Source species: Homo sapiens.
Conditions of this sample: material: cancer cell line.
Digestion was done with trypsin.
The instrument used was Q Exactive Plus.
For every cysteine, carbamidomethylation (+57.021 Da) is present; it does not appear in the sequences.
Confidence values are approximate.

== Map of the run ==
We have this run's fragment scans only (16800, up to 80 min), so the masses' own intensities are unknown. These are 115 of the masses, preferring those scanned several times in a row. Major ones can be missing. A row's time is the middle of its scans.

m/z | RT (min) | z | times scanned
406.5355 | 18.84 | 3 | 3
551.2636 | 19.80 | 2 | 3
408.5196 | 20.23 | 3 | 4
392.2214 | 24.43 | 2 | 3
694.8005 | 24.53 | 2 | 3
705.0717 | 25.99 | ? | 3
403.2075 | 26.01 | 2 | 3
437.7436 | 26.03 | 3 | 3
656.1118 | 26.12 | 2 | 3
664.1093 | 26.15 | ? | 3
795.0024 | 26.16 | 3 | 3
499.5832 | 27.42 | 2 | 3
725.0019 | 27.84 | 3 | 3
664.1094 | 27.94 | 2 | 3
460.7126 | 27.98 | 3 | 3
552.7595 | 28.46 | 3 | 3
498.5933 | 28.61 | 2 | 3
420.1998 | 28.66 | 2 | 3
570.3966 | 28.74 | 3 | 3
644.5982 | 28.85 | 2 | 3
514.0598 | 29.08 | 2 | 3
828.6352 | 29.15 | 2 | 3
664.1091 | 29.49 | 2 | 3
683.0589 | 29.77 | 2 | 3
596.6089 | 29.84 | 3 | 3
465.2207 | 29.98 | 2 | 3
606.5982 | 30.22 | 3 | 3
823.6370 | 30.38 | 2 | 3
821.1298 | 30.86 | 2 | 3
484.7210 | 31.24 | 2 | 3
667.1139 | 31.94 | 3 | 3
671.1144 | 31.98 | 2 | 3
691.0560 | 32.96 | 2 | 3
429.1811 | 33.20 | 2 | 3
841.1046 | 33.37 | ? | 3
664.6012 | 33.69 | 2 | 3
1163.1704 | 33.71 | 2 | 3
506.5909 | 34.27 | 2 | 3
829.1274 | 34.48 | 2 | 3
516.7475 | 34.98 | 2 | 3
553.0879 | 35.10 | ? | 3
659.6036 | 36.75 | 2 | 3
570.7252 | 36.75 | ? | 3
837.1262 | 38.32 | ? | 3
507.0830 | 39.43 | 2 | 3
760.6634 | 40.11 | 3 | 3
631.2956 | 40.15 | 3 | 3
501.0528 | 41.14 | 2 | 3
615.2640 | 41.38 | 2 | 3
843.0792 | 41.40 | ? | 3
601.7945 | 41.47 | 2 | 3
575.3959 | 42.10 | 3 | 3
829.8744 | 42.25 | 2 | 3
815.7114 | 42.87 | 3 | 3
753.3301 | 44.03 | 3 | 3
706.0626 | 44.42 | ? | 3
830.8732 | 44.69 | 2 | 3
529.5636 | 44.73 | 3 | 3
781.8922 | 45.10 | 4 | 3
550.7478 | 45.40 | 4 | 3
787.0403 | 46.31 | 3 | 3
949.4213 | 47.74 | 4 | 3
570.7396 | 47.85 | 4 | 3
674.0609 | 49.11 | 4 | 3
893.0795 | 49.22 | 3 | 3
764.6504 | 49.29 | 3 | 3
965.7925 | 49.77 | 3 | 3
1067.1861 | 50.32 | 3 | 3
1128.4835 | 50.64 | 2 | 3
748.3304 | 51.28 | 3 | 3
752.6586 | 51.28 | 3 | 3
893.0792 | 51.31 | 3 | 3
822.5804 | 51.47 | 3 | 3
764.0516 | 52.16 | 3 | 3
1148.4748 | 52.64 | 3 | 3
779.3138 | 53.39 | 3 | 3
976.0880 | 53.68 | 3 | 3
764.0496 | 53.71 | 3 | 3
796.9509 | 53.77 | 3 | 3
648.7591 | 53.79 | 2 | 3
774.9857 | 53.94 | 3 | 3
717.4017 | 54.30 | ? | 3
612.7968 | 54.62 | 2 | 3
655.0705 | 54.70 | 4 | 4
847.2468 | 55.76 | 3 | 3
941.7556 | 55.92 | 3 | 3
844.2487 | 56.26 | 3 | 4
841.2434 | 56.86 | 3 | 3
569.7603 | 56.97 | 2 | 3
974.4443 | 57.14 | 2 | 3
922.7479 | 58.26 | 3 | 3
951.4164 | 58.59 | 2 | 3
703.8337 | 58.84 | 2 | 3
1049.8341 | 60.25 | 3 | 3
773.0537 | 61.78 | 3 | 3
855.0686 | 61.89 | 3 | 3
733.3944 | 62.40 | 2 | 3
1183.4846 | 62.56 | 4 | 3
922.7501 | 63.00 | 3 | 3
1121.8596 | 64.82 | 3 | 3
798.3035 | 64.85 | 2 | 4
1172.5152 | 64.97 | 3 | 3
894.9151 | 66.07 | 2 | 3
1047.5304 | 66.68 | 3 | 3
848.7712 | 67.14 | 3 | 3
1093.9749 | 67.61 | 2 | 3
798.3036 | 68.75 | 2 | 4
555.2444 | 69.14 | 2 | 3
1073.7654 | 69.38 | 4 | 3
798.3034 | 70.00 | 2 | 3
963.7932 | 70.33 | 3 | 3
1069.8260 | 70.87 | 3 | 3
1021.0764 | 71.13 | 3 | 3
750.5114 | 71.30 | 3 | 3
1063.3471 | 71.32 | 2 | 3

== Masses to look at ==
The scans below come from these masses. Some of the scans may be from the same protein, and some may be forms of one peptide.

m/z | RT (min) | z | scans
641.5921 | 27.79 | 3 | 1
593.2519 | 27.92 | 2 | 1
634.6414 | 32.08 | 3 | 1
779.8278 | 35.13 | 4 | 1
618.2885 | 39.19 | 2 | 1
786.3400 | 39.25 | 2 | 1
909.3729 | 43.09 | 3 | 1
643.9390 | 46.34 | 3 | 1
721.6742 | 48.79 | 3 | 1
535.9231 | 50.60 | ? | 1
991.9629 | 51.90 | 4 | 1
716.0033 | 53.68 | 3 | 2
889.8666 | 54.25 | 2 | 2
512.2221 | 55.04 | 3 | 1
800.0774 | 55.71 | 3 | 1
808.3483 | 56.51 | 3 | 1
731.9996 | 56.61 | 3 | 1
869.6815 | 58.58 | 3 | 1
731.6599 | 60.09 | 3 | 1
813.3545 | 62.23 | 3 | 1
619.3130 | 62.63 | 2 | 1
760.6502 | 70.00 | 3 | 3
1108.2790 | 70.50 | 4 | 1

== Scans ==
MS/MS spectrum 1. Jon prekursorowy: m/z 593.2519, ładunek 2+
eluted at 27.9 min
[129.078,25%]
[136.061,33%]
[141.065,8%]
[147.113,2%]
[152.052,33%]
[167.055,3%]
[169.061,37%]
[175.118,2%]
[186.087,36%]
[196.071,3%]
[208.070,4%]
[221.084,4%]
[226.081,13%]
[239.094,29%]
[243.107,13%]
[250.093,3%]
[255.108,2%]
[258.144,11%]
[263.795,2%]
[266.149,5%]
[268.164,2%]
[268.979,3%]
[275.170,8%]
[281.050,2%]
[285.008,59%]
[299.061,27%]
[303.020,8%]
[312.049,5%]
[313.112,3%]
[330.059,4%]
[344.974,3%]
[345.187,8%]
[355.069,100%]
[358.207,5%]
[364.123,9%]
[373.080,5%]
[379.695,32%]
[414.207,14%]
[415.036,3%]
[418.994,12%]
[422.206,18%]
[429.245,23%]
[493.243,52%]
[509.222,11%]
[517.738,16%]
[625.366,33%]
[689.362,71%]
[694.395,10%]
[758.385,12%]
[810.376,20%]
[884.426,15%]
Annotation:
y1: 147.113
y2: 275.170
y3: 422.206
y4: 493.243
y6: 689.362
y6^2: 345.187
b2: 186.087
b3: 243.107
y2-NH3: 258.144
y3-CH4SO: 358.207
y4-CH4SO: 429.245
y6-CH4SO: 625.366
y7-H3PO4: 758.385
y7-H3PO4^2: 379.695
b2-NH3: 169.061
b3-NH3: 226.081
b4-NH3: 313.112
internal-PVA: 268.164
internal-S(+79.97)PV: 364.123
Sequence: GQGSS(+79.97)PVAM(+15.99)QK [0.98]
Protein: Vinculin (VCL, P18206)

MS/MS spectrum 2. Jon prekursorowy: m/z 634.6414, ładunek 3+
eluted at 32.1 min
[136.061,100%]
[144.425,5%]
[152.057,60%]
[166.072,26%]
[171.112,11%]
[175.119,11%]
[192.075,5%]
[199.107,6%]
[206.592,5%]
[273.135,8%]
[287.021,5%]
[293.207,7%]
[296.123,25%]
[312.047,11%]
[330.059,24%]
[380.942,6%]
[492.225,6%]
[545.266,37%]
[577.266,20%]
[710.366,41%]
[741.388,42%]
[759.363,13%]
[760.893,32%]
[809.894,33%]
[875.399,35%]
Annotation:
y1: 175.119
y5: 545.266
y5^2: 273.135
y7: 741.388
y14^2: 759.363
y15^2: 809.894
y14-H3PO4^2: 710.366
y15-H3PO4^2: 760.893
Sequence: VSPTTSPRPAS(+79.97)PVPGSER [0.70] / VSPTTS(+79.97)PRPASPVPGSER [0.15]
Localization is not certain.
Protein: GAS2-like protein 1 (GAS2L1, Q99501)

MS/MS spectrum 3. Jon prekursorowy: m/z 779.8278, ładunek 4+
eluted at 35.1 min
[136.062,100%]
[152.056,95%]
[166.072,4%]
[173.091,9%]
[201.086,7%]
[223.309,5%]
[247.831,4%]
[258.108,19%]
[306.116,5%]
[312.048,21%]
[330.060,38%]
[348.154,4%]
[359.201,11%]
Annotation:
y3: 359.201
b2: 201.086
b3: 258.108
a2: 173.091
Sequence: AEGLEEADTGASGCHSHPEEQPTSIS(+79.97)PSR [0.30] / AEGLEEADTGASGCHSHPEEQPTS(+79.97)ISPSR [0.10] / AEGLEEADTGASGCHS(+79.97)HPEEQPTSISPSR [0.05] / AEGLEEADTGAS(+79.97)GCHSHPEEQPTSISPSR [0.05]
Localization is not certain.
Protein: Melanophilin (MLPH, Q9BV36), if the peptide is right

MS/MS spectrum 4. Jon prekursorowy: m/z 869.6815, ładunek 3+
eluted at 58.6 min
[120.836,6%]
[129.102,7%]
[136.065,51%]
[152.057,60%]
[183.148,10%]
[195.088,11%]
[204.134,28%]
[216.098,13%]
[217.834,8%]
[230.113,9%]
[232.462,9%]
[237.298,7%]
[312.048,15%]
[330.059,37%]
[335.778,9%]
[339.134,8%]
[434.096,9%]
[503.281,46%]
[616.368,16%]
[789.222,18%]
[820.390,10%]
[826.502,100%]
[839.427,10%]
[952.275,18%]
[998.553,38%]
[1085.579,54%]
Annotation:
y2: 204.134
y5: 503.281
y6: 616.368
y8: 826.502
y10: 998.553
y11: 1085.579
b2: 195.088
y1-H2O: 129.102
b8-H3PO4: 789.222
b9-H3PO4: 952.275
internal-NT: 216.098
internal-TQ: 230.113
Sequence: HGS(+79.97)GADS(+79.97)DYENTQSGDPLLGLEGK [0.75] / HGS(+79.97)GADSDY(+79.97)ENTQSGDPLLGLEGK [0.05]
Localization is not certain.
Protein: ARF GTPase-activating protein GIT1 (GIT1, Q9Y2X7)

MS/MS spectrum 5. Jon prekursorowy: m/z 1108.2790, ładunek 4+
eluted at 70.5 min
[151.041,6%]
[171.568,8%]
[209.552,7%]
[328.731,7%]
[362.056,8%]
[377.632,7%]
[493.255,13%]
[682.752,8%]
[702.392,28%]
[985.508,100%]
Annotation:
b8: 985.508
b8^2: 493.255
Sequence: HLCFGRLTCSKYLLGATEN(+0.98)GILCCWNLLSCALEWNAK [0.45] / HLCFGRLTCSKYLLGATENGILCCWN(+0.98)LLSCALEWNAK [0.10] / HLCFGRLTCSKYLLGATENGILCCWNLLSCALEWN(+0.98)AK [0.05]
Protein: WD repeat-containing protein 75 (WDR75, Q8IWA0), if the peptide is right

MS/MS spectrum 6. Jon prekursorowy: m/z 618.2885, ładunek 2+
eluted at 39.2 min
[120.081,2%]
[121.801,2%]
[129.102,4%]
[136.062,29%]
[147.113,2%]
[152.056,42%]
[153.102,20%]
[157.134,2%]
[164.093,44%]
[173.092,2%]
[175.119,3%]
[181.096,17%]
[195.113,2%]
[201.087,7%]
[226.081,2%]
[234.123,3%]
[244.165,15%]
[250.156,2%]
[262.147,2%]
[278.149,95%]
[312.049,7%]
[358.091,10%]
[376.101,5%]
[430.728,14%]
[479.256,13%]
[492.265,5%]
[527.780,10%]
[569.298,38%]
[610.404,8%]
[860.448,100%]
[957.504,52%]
Annotation:
y1: 147.113
y2: 244.165
y8: 860.448
y8^2: 430.728
y9: 957.504
y9^2: 479.256
y10^2: 527.780
y1-H2O: 129.102
b2-H3PO4: 181.096
b3-H3PO4: 278.149
precursor-H3PO4^2: 569.298
internal-PP: 195.113
immonium F: 120.081
Sequence: T(+79.97)PPPPSSTFPK [0.99]
Protein: Pleckstrin homology-like domain family B member 2 (PHLDB2, Q86SQ0)

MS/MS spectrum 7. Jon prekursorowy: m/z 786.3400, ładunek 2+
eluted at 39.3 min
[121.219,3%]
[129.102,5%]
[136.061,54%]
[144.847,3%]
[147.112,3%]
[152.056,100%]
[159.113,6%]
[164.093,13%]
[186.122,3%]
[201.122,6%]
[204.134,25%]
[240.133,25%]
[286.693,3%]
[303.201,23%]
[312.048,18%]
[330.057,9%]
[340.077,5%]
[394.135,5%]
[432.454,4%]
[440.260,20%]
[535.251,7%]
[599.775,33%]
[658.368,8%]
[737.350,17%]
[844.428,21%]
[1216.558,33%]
Annotation:
y1: 147.112
y2: 204.134
y3: 303.201
y4: 440.260
y6: 658.368
y8: 844.428
y1-H2O: 129.102
y2-H2O: 186.122
y12-H3PO4: 1216.558
b3-H2O: 240.133
precursor-H3PO4^2: 737.350
Sequence: ASVES(+79.97)SSGEAFHVGK [0.35] / ASVESSS(+79.97)GEAFHVGK [0.35] / ASVESS(+79.97)SGEAFHVGK [0.20] / AS(+79.97)VESSSGEAFHVGK [0.10]
Localization is not certain.
Protein: Alpha-2-HS-glycoprotein (AHSG, P12763, Bos taurus), a common contaminant

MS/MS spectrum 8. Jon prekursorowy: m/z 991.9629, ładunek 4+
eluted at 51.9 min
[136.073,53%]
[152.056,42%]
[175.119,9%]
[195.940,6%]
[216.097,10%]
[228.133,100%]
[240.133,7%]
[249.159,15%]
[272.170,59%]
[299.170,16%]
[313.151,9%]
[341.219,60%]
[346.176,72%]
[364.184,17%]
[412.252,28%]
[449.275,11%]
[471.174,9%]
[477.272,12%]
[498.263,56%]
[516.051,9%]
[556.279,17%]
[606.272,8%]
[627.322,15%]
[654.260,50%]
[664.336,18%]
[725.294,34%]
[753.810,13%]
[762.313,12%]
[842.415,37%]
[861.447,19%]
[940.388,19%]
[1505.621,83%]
Annotation:
y1: 175.119
y2: 272.170
y5: 654.260
y6: 725.294
y8: 940.388
b2: 228.133
b3: 341.219
b4: 412.252
y5-H3PO4: 556.279
y6-H3PO4: 627.322
y8-H3PO4: 842.415
internal-TN: 216.097
internal-APA: 240.133
internal-NLA: 299.170
internal-PTN: 313.151
Sequence: LNLAPAATTSNEPSGNNPPTHLSLDPTNAENTASQS(+79.97)PR [0.55] / LNLAPAATTSNEPSGNNPPTHLSLDPTNAENTAS(+79.97)QSPR [0.05]
Localization is not certain.
Protein: Death domain-associated protein 6 (DAXX, Q9UER7), if the peptide is right

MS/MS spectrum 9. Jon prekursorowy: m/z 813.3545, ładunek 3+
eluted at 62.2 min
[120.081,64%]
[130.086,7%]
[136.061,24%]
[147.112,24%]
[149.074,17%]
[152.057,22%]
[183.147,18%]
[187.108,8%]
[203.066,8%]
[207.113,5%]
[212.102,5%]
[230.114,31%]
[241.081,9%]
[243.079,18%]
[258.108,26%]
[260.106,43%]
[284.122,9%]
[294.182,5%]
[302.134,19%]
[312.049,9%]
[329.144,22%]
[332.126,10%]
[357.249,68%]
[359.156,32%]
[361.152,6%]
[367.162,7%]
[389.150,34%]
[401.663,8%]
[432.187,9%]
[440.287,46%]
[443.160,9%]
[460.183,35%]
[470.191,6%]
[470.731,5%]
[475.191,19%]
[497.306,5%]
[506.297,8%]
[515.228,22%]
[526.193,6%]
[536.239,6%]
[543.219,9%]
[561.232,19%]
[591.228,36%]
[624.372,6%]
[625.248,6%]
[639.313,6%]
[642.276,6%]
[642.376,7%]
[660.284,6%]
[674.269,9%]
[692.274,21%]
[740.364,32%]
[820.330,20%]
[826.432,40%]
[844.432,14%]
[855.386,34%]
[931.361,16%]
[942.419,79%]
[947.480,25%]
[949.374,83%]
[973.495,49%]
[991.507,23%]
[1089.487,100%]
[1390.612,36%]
Annotation:
y1: 147.112
y3: 357.249
y5: 639.313
y6: 740.364
y7: 855.386
y8: 942.419
y9: 1089.487
y12: 1390.612
b2: 260.106
b3: 389.150
b4: 460.183
b5: 591.228
b6: 692.274
b7: 820.330
b8: 949.374
y1-NH3: 130.086
y4-H3PO4: 440.287
y6-H3PO4: 642.376
y8-H3PO4: 844.432
y9-H3PO4: 991.507
y9-H2O^2: 536.239
b2-NH3: 243.079
b4-NH3: 443.160
b6-H2O: 674.269
b8-H2O: 931.361
a3: 361.152
internal-VS: 187.108
internal-SD: 203.066
internal-TQ-H2O: 212.102
internal-TQ: 230.114
internal-QE: 258.108
internal-VSD-H2O: 284.122
internal-VSD: 302.134
internal-QEA: 329.144
internal-EAM: 332.126
internal-TQE: 359.156
immonium F: 120.081
Sequence: MQEAMTQEVSDVFSDTTT(+79.97)PIK [0.98]
Protein: Vinculin (VCL, P18206)

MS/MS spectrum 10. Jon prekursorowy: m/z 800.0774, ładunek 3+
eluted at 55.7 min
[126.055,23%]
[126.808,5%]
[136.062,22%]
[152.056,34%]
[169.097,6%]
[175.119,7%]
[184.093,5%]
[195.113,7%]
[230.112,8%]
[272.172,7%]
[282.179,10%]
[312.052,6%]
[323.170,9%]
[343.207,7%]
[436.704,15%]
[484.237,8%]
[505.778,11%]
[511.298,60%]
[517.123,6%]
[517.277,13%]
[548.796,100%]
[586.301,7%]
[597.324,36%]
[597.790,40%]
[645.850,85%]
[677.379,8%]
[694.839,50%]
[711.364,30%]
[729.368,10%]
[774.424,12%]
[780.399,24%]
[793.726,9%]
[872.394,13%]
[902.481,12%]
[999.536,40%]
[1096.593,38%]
Annotation:
y1: 175.119
y3: 343.207
y5: 511.298
y8: 872.394
y8^2: 436.704
y12^2: 597.790
y14^2: 694.839
b7: 729.368
y7-H3PO4: 677.379
y8-H3PO4: 774.424
y10-H3PO4: 902.481
y11-H3PO4: 999.536
y12-H3PO4: 1096.593
y12-H3PO4^2: 548.796
y13-H3PO4^2: 597.324
y14-H3PO4^2: 645.850
b5-H2O: 484.237
b7-H2O: 711.364
internal-AP: 169.097
internal-PP: 195.113
internal-TQ: 230.112
internal-PLA: 282.179
internal-PPGA: 323.170
internal-PPPPGA: 517.277
Sequence: EGTLTQVPLAPPPPGAPPS(+79.97)PAPAR [0.90]
Protein: Protein PRRC2A (PRRC2A, P48634)

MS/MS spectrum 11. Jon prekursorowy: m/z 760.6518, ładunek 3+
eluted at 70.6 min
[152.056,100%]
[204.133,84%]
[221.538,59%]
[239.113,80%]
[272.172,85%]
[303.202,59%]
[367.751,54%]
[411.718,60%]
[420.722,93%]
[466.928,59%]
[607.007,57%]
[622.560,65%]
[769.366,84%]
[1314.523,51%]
Annotation:
y2: 204.133
y3: 303.202
y12: 1314.523
b2: 239.113
b8-H3PO4: 769.366
Sequence: HTFS(+79.97)GVASVES(+79.97)SSGEAFHVGK [0.10] / HTFSGVAS(+79.97)VES(+79.97)SSGEAFHVGK [0.10] / HTFSGVASVES(+79.97)S(+79.97)SGEAFHVGK [0.10] / HTFSGVASVES(+79.97)SS(+79.97)GEAFHVGK [0.10]
Localization is not certain.
Protein: Alpha-2-HS-glycoprotein (AHSG, P12763, Bos taurus), a common contaminant, if the peptide is right

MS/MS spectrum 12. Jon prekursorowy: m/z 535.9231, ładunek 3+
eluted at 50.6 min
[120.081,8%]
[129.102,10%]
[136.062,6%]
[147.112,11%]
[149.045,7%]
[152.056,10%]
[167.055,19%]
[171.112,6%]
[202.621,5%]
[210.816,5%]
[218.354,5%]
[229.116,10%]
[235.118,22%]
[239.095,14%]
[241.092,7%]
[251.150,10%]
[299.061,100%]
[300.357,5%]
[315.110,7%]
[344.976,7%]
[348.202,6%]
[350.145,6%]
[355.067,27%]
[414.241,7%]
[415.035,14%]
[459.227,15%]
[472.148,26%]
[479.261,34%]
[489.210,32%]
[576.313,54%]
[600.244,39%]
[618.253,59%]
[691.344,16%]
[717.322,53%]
Annotation:
y1: 147.112
y3: 489.210
y4: 618.253
y5: 717.322
b3: 350.145
b5: 576.313
b6: 691.344
y1-H2O: 129.102
y4-H2O: 600.244
internal-LD: 229.116
internal-PH: 235.118
internal-HL: 251.150
internal-PHL: 348.202
internal-VEY(+79.97): 472.148
internal-HLLD: 479.261
Sequence: DPHLLDPTVEY(+79.97)VK [0.99]
Protein: Breast cancer anti-estrogen resistance protein 3 (BCAR3, O75815)

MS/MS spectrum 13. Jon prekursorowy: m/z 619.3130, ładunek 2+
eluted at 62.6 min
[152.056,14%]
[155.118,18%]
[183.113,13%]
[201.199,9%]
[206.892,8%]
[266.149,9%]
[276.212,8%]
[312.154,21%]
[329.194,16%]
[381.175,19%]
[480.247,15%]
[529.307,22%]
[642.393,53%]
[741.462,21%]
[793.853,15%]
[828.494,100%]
Annotation:
y3: 329.194
y5: 529.307
y6: 642.393
y7: 741.462
y8: 828.494
b2-H3PO4: 183.113
b3-H3PO4: 312.154
Sequence: S(+79.97)LESVLSLGPR [0.99]
Protein: Non-receptor tyrosine-protein kinase TNK1 (TNK1, Q13470)

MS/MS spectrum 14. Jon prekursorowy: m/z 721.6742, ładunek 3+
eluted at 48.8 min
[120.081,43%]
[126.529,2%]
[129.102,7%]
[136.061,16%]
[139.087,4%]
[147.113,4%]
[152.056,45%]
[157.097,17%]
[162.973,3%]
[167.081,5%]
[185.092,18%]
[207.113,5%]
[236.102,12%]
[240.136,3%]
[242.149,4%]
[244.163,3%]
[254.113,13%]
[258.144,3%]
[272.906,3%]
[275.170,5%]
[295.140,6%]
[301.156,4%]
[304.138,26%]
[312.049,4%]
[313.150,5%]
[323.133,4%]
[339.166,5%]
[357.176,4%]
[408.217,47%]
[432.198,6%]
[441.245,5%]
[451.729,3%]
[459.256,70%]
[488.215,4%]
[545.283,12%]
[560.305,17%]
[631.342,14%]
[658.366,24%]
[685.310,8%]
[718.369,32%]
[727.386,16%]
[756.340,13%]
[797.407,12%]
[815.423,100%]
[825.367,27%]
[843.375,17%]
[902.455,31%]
Annotation:
y1: 147.113
y2: 275.170
y4: 459.256
y5: 560.305
y6: 631.342
y7: 718.369
y8: 815.423
y8^2: 408.217
y9: 902.455
y9^2: 451.729
b6: 756.340
b7: 843.375
y1-H2O: 129.102
y2-NH3: 258.144
y4-H2O: 441.245
y8-H2O: 797.407
b2-H3PO4: 167.081
b3-H3PO4: 304.138
b4-H3PO4: 432.198
b5-H3PO4: 545.283
b6-H3PO4: 658.366
b7-H2O: 825.367
internal-SP-CO: 157.097
internal-SP: 185.092
internal-QL: 242.149
internal-PSQ-H2O: 295.140
internal-PSQ: 313.150
internal-PSAT: 357.176
immonium F: 120.081
Sequence: S(+79.97)PHQLLSPSSFSPSATPSQK [0.99]
Protein: DNA polymerase alpha subunit B (POLA2, Q14181)

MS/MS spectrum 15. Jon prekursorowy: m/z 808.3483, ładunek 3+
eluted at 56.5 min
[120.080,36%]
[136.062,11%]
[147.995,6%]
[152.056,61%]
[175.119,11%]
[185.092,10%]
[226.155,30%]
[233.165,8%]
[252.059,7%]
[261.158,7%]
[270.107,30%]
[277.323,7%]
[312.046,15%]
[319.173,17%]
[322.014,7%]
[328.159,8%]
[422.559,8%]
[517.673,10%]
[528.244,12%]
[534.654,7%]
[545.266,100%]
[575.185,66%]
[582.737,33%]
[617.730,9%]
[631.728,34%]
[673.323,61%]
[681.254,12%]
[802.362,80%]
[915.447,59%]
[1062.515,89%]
Annotation:
y1: 175.119
y3: 319.173
y5: 545.266
y6: 673.323
y7: 802.362
y8: 915.447
y9: 1062.515
b3: 270.107
b9^2: 517.673
b10^2: 575.185
b11^2: 631.728
b12^2: 681.254
y5-NH3: 528.244
y6-H2O^2: 328.159
b11-H3PO4^2: 582.737
a2: 185.092
internal-FL-CO: 233.165
internal-FL: 261.158
immonium F: 120.080
Sequence: DPGMS(+79.97)QSHNDLVFLEQPEGSR [0.50] / DPGMSQS(+79.97)HNDLVFLEQPEGSR [0.50]
Localization is not certain.
Protein: C2 domain-containing protein 2 (C2CD2, Q9Y426)

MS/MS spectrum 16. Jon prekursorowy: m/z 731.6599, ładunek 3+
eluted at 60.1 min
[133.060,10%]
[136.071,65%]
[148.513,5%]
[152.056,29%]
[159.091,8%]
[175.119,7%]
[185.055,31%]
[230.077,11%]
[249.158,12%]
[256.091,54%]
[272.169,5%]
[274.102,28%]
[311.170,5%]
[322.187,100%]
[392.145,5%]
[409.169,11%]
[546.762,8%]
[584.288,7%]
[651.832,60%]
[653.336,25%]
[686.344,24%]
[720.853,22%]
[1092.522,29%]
Annotation:
y1: 175.119
y2: 322.187
y4: 584.288
y9: 1092.522
y9^2: 546.762
y11^2: 651.832
b3: 274.102
y12-H3PO4^2: 686.344
b2-H2O: 185.055
b3-H2O: 256.091
Sequence: DSAYISSS(+79.97)PLGSHQVFDFR [0.85]
Protein: Protein TANC2 (TANC2, Q9HCD6)

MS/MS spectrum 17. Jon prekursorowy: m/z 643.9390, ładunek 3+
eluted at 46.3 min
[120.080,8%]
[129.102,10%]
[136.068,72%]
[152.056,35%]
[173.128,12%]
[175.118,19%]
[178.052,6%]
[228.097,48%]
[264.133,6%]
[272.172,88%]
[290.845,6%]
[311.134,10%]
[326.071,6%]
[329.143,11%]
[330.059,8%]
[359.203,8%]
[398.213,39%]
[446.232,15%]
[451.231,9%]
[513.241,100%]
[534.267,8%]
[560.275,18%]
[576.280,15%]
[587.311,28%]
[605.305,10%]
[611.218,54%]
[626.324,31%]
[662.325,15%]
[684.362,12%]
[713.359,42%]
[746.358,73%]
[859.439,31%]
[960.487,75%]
Annotation:
y1: 175.118
y3: 359.203
y4: 446.232
y5: 560.275
y6: 746.358
y7: 859.439
y8: 960.487
Sequence: RLS(+79.97)KS(+79.97)S(+79.97)ATLWNSPSR [0.80] / RLSKS(+79.97)S(+79.97)AT(+79.97)LWNSPSR [0.05]
Localization is not certain.
Protein: MAP7 domain-containing protein 1 (MAP7D1, Q3KQU3)

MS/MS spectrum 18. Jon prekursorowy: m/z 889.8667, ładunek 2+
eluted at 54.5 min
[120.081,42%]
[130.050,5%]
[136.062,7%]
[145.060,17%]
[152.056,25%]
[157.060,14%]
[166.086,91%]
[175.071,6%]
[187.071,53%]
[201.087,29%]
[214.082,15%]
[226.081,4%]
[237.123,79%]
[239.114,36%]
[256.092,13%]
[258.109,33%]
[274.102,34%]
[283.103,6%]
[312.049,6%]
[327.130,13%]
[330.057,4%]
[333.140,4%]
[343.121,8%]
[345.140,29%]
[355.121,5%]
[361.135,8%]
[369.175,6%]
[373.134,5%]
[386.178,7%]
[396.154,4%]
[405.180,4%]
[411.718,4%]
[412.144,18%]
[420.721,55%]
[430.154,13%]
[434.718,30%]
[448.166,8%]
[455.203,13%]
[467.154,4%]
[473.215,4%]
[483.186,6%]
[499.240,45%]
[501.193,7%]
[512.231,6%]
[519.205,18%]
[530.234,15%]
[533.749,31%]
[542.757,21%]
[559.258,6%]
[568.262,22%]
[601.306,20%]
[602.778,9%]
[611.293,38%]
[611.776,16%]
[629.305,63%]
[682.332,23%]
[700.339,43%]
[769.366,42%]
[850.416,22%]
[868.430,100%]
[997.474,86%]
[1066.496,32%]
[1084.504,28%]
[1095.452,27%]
Annotation:
y1: 166.086
y2: 237.123
b2: 239.114
b3: 386.178
b4: 473.215
b5: 530.234
b6: 629.305
b7: 700.339
b10: 1095.452
y4-H2O: 405.180
b4-H2O: 455.203
b5-H2O: 512.231
b6-H2O: 611.293
b7-H2O: 682.332
b8-H3PO4: 769.366
b9-H3PO4: 868.430
b9-H3PO4^2: 434.718
b10-H3PO4: 997.474
b10-H3PO4^2: 499.240
b11-H3PO4: 1084.504
b11-H3PO4^2: 542.757
a6: 601.306
internal-SG: 145.060
internal-SS-H2O: 157.060
internal-SS: 175.071
internal-GE: 187.071
internal-EA: 201.087
internal-SGE-H2O: 256.092
internal-GEA: 258.109
internal-SGE: 274.102
internal-SGEA: 345.140
internal-SSGE: 361.135
internal-AS(+79.97)VE: 467.154
immonium F: 120.081
Sequence: HTFSGVAS(+79.97)VESSSGEAF [0.99]
Protein: Alpha-2-HS-glycoprotein (AHSG, P12763, Bos taurus), a common contaminant

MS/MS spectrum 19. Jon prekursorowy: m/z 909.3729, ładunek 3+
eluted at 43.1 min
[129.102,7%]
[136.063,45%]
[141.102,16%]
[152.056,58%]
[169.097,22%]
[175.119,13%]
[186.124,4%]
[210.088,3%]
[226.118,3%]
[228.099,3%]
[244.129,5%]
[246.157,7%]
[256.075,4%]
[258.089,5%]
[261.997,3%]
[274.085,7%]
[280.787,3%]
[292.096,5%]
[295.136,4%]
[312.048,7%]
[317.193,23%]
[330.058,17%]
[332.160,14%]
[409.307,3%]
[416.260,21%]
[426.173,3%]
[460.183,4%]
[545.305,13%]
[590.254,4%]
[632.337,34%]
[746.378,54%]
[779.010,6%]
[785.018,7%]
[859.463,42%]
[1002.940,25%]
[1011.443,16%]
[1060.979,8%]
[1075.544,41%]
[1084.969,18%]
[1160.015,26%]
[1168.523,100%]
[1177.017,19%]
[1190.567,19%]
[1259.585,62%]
Annotation:
y1: 175.119
y2: 246.157
y3: 317.193
y4: 416.260
y5: 545.305
y6: 632.337
y7: 746.378
y8: 859.463
y10: 1075.544
y11: 1190.567
b3: 292.096
b5: 460.183
y12-H3PO4: 1259.585
b3-CH4SO: 228.099
b3-H2O: 274.085
internal-PA-CO: 141.102
internal-PA: 169.097
internal-DK: 244.129
internal-PAY: 332.160
internal-PAYSGN: 590.254
Sequence: GSM(+15.99)PAYSGNNMDKS(+79.97)DSELNSEVAAR [0.50] / GSM(+15.99)PAYS(+79.97)GNNMDKSDSELNSEVAAR [0.45]
Localization is not certain.
Protein: Plasma membrane ascorbate-dependent reductase CYBRD1 (CYBRD1, Q53TN4)

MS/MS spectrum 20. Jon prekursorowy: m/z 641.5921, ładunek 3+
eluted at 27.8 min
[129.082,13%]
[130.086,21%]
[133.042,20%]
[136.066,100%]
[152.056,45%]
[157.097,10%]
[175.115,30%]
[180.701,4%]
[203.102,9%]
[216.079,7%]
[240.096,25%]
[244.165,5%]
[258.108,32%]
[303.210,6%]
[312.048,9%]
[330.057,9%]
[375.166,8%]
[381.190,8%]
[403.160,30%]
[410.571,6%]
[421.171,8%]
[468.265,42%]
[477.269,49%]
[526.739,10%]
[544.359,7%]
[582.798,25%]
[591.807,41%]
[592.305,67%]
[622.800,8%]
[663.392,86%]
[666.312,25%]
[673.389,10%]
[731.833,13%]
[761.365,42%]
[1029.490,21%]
Annotation:
y2: 303.210
y4: 544.359
y5: 673.389
b2: 203.102
y9-H3PO4: 1029.490
y11-H3PO4^2: 622.800
y12-H3PO4^2: 666.312
y13-H3PO4^2: 731.833
immonium C(cam): 133.042
Sequence: TTCMSSQGS(+79.97)DDEQIKR [0.75] / TTCMSS(+79.97)QGSDDEQIKR [0.15]
Localization is not certain.
Protein: Septin-10 (SEPTIN10, Q9P0V9)

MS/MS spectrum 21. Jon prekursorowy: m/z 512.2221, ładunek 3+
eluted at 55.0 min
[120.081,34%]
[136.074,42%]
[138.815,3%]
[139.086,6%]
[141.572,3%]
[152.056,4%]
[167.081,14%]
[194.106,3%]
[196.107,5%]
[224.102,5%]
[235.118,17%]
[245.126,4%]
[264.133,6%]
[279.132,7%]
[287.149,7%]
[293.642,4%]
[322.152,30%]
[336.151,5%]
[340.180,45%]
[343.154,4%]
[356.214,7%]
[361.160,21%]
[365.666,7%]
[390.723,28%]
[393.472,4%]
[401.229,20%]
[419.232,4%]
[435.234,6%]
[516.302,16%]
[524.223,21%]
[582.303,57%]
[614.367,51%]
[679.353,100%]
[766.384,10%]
Annotation:
y2: 279.132
y3: 435.234
y4: 582.303
y5: 679.353
y5^2: 340.180
y6: 766.384
b3-H3PO4: 224.102
b4-H3PO4: 361.160
b5-H3PO4: 524.223
b6-H3PO4^2: 336.151
internal-PH: 235.118
internal-PF: 245.126
internal-PFR: 401.229
immonium F: 120.081
immonium Y: 136.074
Sequence: GS(+79.97)PHYFSPFRPY [0.99]
Protein: Serine/arginine-rich splicing factor 9 (SRSF9, Q13242)

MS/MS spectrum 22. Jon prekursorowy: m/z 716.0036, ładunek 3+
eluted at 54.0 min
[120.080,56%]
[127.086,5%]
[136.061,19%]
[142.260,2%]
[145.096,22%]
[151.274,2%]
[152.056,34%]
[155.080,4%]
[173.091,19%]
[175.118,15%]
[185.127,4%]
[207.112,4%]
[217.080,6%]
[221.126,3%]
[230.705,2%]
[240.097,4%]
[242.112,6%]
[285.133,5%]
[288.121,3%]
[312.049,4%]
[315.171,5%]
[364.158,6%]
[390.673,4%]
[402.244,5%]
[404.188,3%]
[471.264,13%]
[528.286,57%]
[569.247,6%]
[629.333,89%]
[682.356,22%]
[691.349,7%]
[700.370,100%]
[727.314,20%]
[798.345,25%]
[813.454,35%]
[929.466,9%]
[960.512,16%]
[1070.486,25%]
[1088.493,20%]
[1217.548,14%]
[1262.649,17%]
Annotation:
y1: 175.118
y3: 402.244
y4: 569.247
y6: 727.314
y6^2: 364.158
y7: 798.345
b2: 173.091
b10: 1088.493
y4-H3PO4: 471.264
y5-H3PO4: 528.286
y6-H3PO4: 629.333
y6-H3PO4^2: 315.171
y7-H3PO4: 700.370
y7-H2O^2: 390.673
y8-H3PO4: 813.454
y9-H3PO4: 960.512
y12-H3PO4: 1262.649
b2-H2O: 155.080
b3-H2O: 242.112
b10-H2O: 1070.486
b11-H2O: 1217.548
a2: 145.096
internal-LA: 185.127
internal-SE: 217.080
internal-FH: 285.133
immonium F: 120.080
Sequence: ATSEIFHSQSFLATGS(+79.97)NLR [0.99]
Protein: Septin-10 (SEPTIN10, Q9P0V9)

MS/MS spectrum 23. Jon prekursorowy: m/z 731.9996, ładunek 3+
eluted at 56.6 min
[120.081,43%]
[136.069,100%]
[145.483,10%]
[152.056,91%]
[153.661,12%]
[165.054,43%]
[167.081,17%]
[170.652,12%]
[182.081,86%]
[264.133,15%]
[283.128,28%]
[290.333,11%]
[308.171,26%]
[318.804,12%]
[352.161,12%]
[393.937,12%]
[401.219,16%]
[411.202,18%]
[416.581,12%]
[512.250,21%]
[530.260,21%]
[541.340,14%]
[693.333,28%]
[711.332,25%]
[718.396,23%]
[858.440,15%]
Annotation:
y1: 182.081
y2: 283.128
y6: 711.332
b3: 308.171
b9-H2O: 858.440
internal-PPSFT: 530.260
immonium F: 120.081
Sequence: LGHPEALSAGTGS(+79.97)PQPPSFTY [0.65] / LGHPEALS(+79.97)AGTGSPQPPSFTY [0.20]
Localization is not certain.
Protein: Zyxin (ZYX, Q15942)

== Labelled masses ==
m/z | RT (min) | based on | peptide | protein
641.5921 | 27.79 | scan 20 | TTCMSSQGS(+79.97)DDEQIKR (site uncertain) | SEPTIN10
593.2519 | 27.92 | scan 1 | GQGSS(+79.97)PVAM(+15.99)QK | VCL
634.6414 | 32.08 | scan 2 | VSPTTSPRPAS(+79.97)PVPGSER (site uncertain) | GAS2L1
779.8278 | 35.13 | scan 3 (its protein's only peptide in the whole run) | AEGLEEADTGASGCHSHPEEQPTSIS(+79.97)PSR (only a guess) | MLPH, if the peptide is right (rests on one peptide)
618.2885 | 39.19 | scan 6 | T(+79.97)PPPPSSTFPK | PHLDB2
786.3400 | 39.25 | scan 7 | ASVES(+79.97)SSGEAFHVGK (site uncertain) | AHSG of Bos taurus, a contaminant
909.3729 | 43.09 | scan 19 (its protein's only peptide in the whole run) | GSM(+15.99)PAYSGNNMDKS(+79.97)DSELNSEVAAR (site uncertain) | CYBRD1 (rests on one peptide)
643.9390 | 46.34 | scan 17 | RLS(+79.97)KS(+79.97)S(+79.97)ATLWNSPSR (site uncertain) | MAP7D1
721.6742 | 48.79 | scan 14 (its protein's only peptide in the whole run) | S(+79.97)PHQLLSPSSFSPSATPSQK | POLA2 (rests on one peptide)
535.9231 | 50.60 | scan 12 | DPHLLDPTVEY(+79.97)VK | BCAR3
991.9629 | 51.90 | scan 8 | LNLAPAATTSNEPSGNNPPTHLSLDPTNAENTASQS(+79.97)PR (uncertain) | DAXX, if the peptide is right
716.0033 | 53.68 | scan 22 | ATSEIFHSQSFLATGS(+79.97)NLR | SEPTIN10
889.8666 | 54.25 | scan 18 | HTFSGVAS(+79.97)VESSSGEAF | AHSG of Bos taurus, a contaminant
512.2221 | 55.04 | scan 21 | GS(+79.97)PHYFSPFRPY | SRSF9
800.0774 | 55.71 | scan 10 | EGTLTQVPLAPPPPGAPPS(+79.97)PAPAR | PRRC2A
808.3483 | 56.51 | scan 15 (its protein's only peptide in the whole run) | DPGMS(+79.97)QSHNDLVFLEQPEGSR (site uncertain) | C2CD2 (rests on one peptide)
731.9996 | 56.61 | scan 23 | LGHPEALSAGTGS(+79.97)PQPPSFTY (site uncertain) | ZYX
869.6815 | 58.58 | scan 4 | HGS(+79.97)GADS(+79.97)DYENTQSGDPLLGLEGK (site uncertain) | GIT1
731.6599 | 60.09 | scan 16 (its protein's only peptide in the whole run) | DSAYISSS(+79.97)PLGSHQVFDFR | TANC2 (rests on one peptide)
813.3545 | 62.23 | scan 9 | MQEAMTQEVSDVFSDTTT(+79.97)PIK | VCL
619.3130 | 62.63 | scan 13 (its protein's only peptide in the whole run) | S(+79.97)LESVLSLGPR | TNK1 (rests on one peptide)
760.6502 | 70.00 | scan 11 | HTFS(+79.97)GVASVES(+79.97)SSGEAFHVGK (only a guess) | AHSG of Bos taurus, a contaminant, if the peptide is right
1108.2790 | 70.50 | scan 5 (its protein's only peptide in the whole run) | HLCFGRLTCSKYLLGATEN(+0.98)GILCCWNLLSCALEWNAK (only a guess) | WDR75, if the peptide is right (rests on one peptide)

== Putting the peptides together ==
- Scans 1 and 9: 2 peptides of Vinculin (VCL, P18206). These scans cover residues 342-352 and 587-607 of its 1134 residues.
- Scans 7 and 18: 2 peptides of Alpha-2-HS-glycoprotein (AHSG, P12763, Bos taurus), a common contaminant. These scans cover residues 313-333 of its 359 residues. Scan 11 may belong here too.
- Scans 20 and 22: 2 peptides of Septin-10 (SEPTIN10, Q9P0V9). These scans cover residues 20-35 and 425-443 of its 454 residues.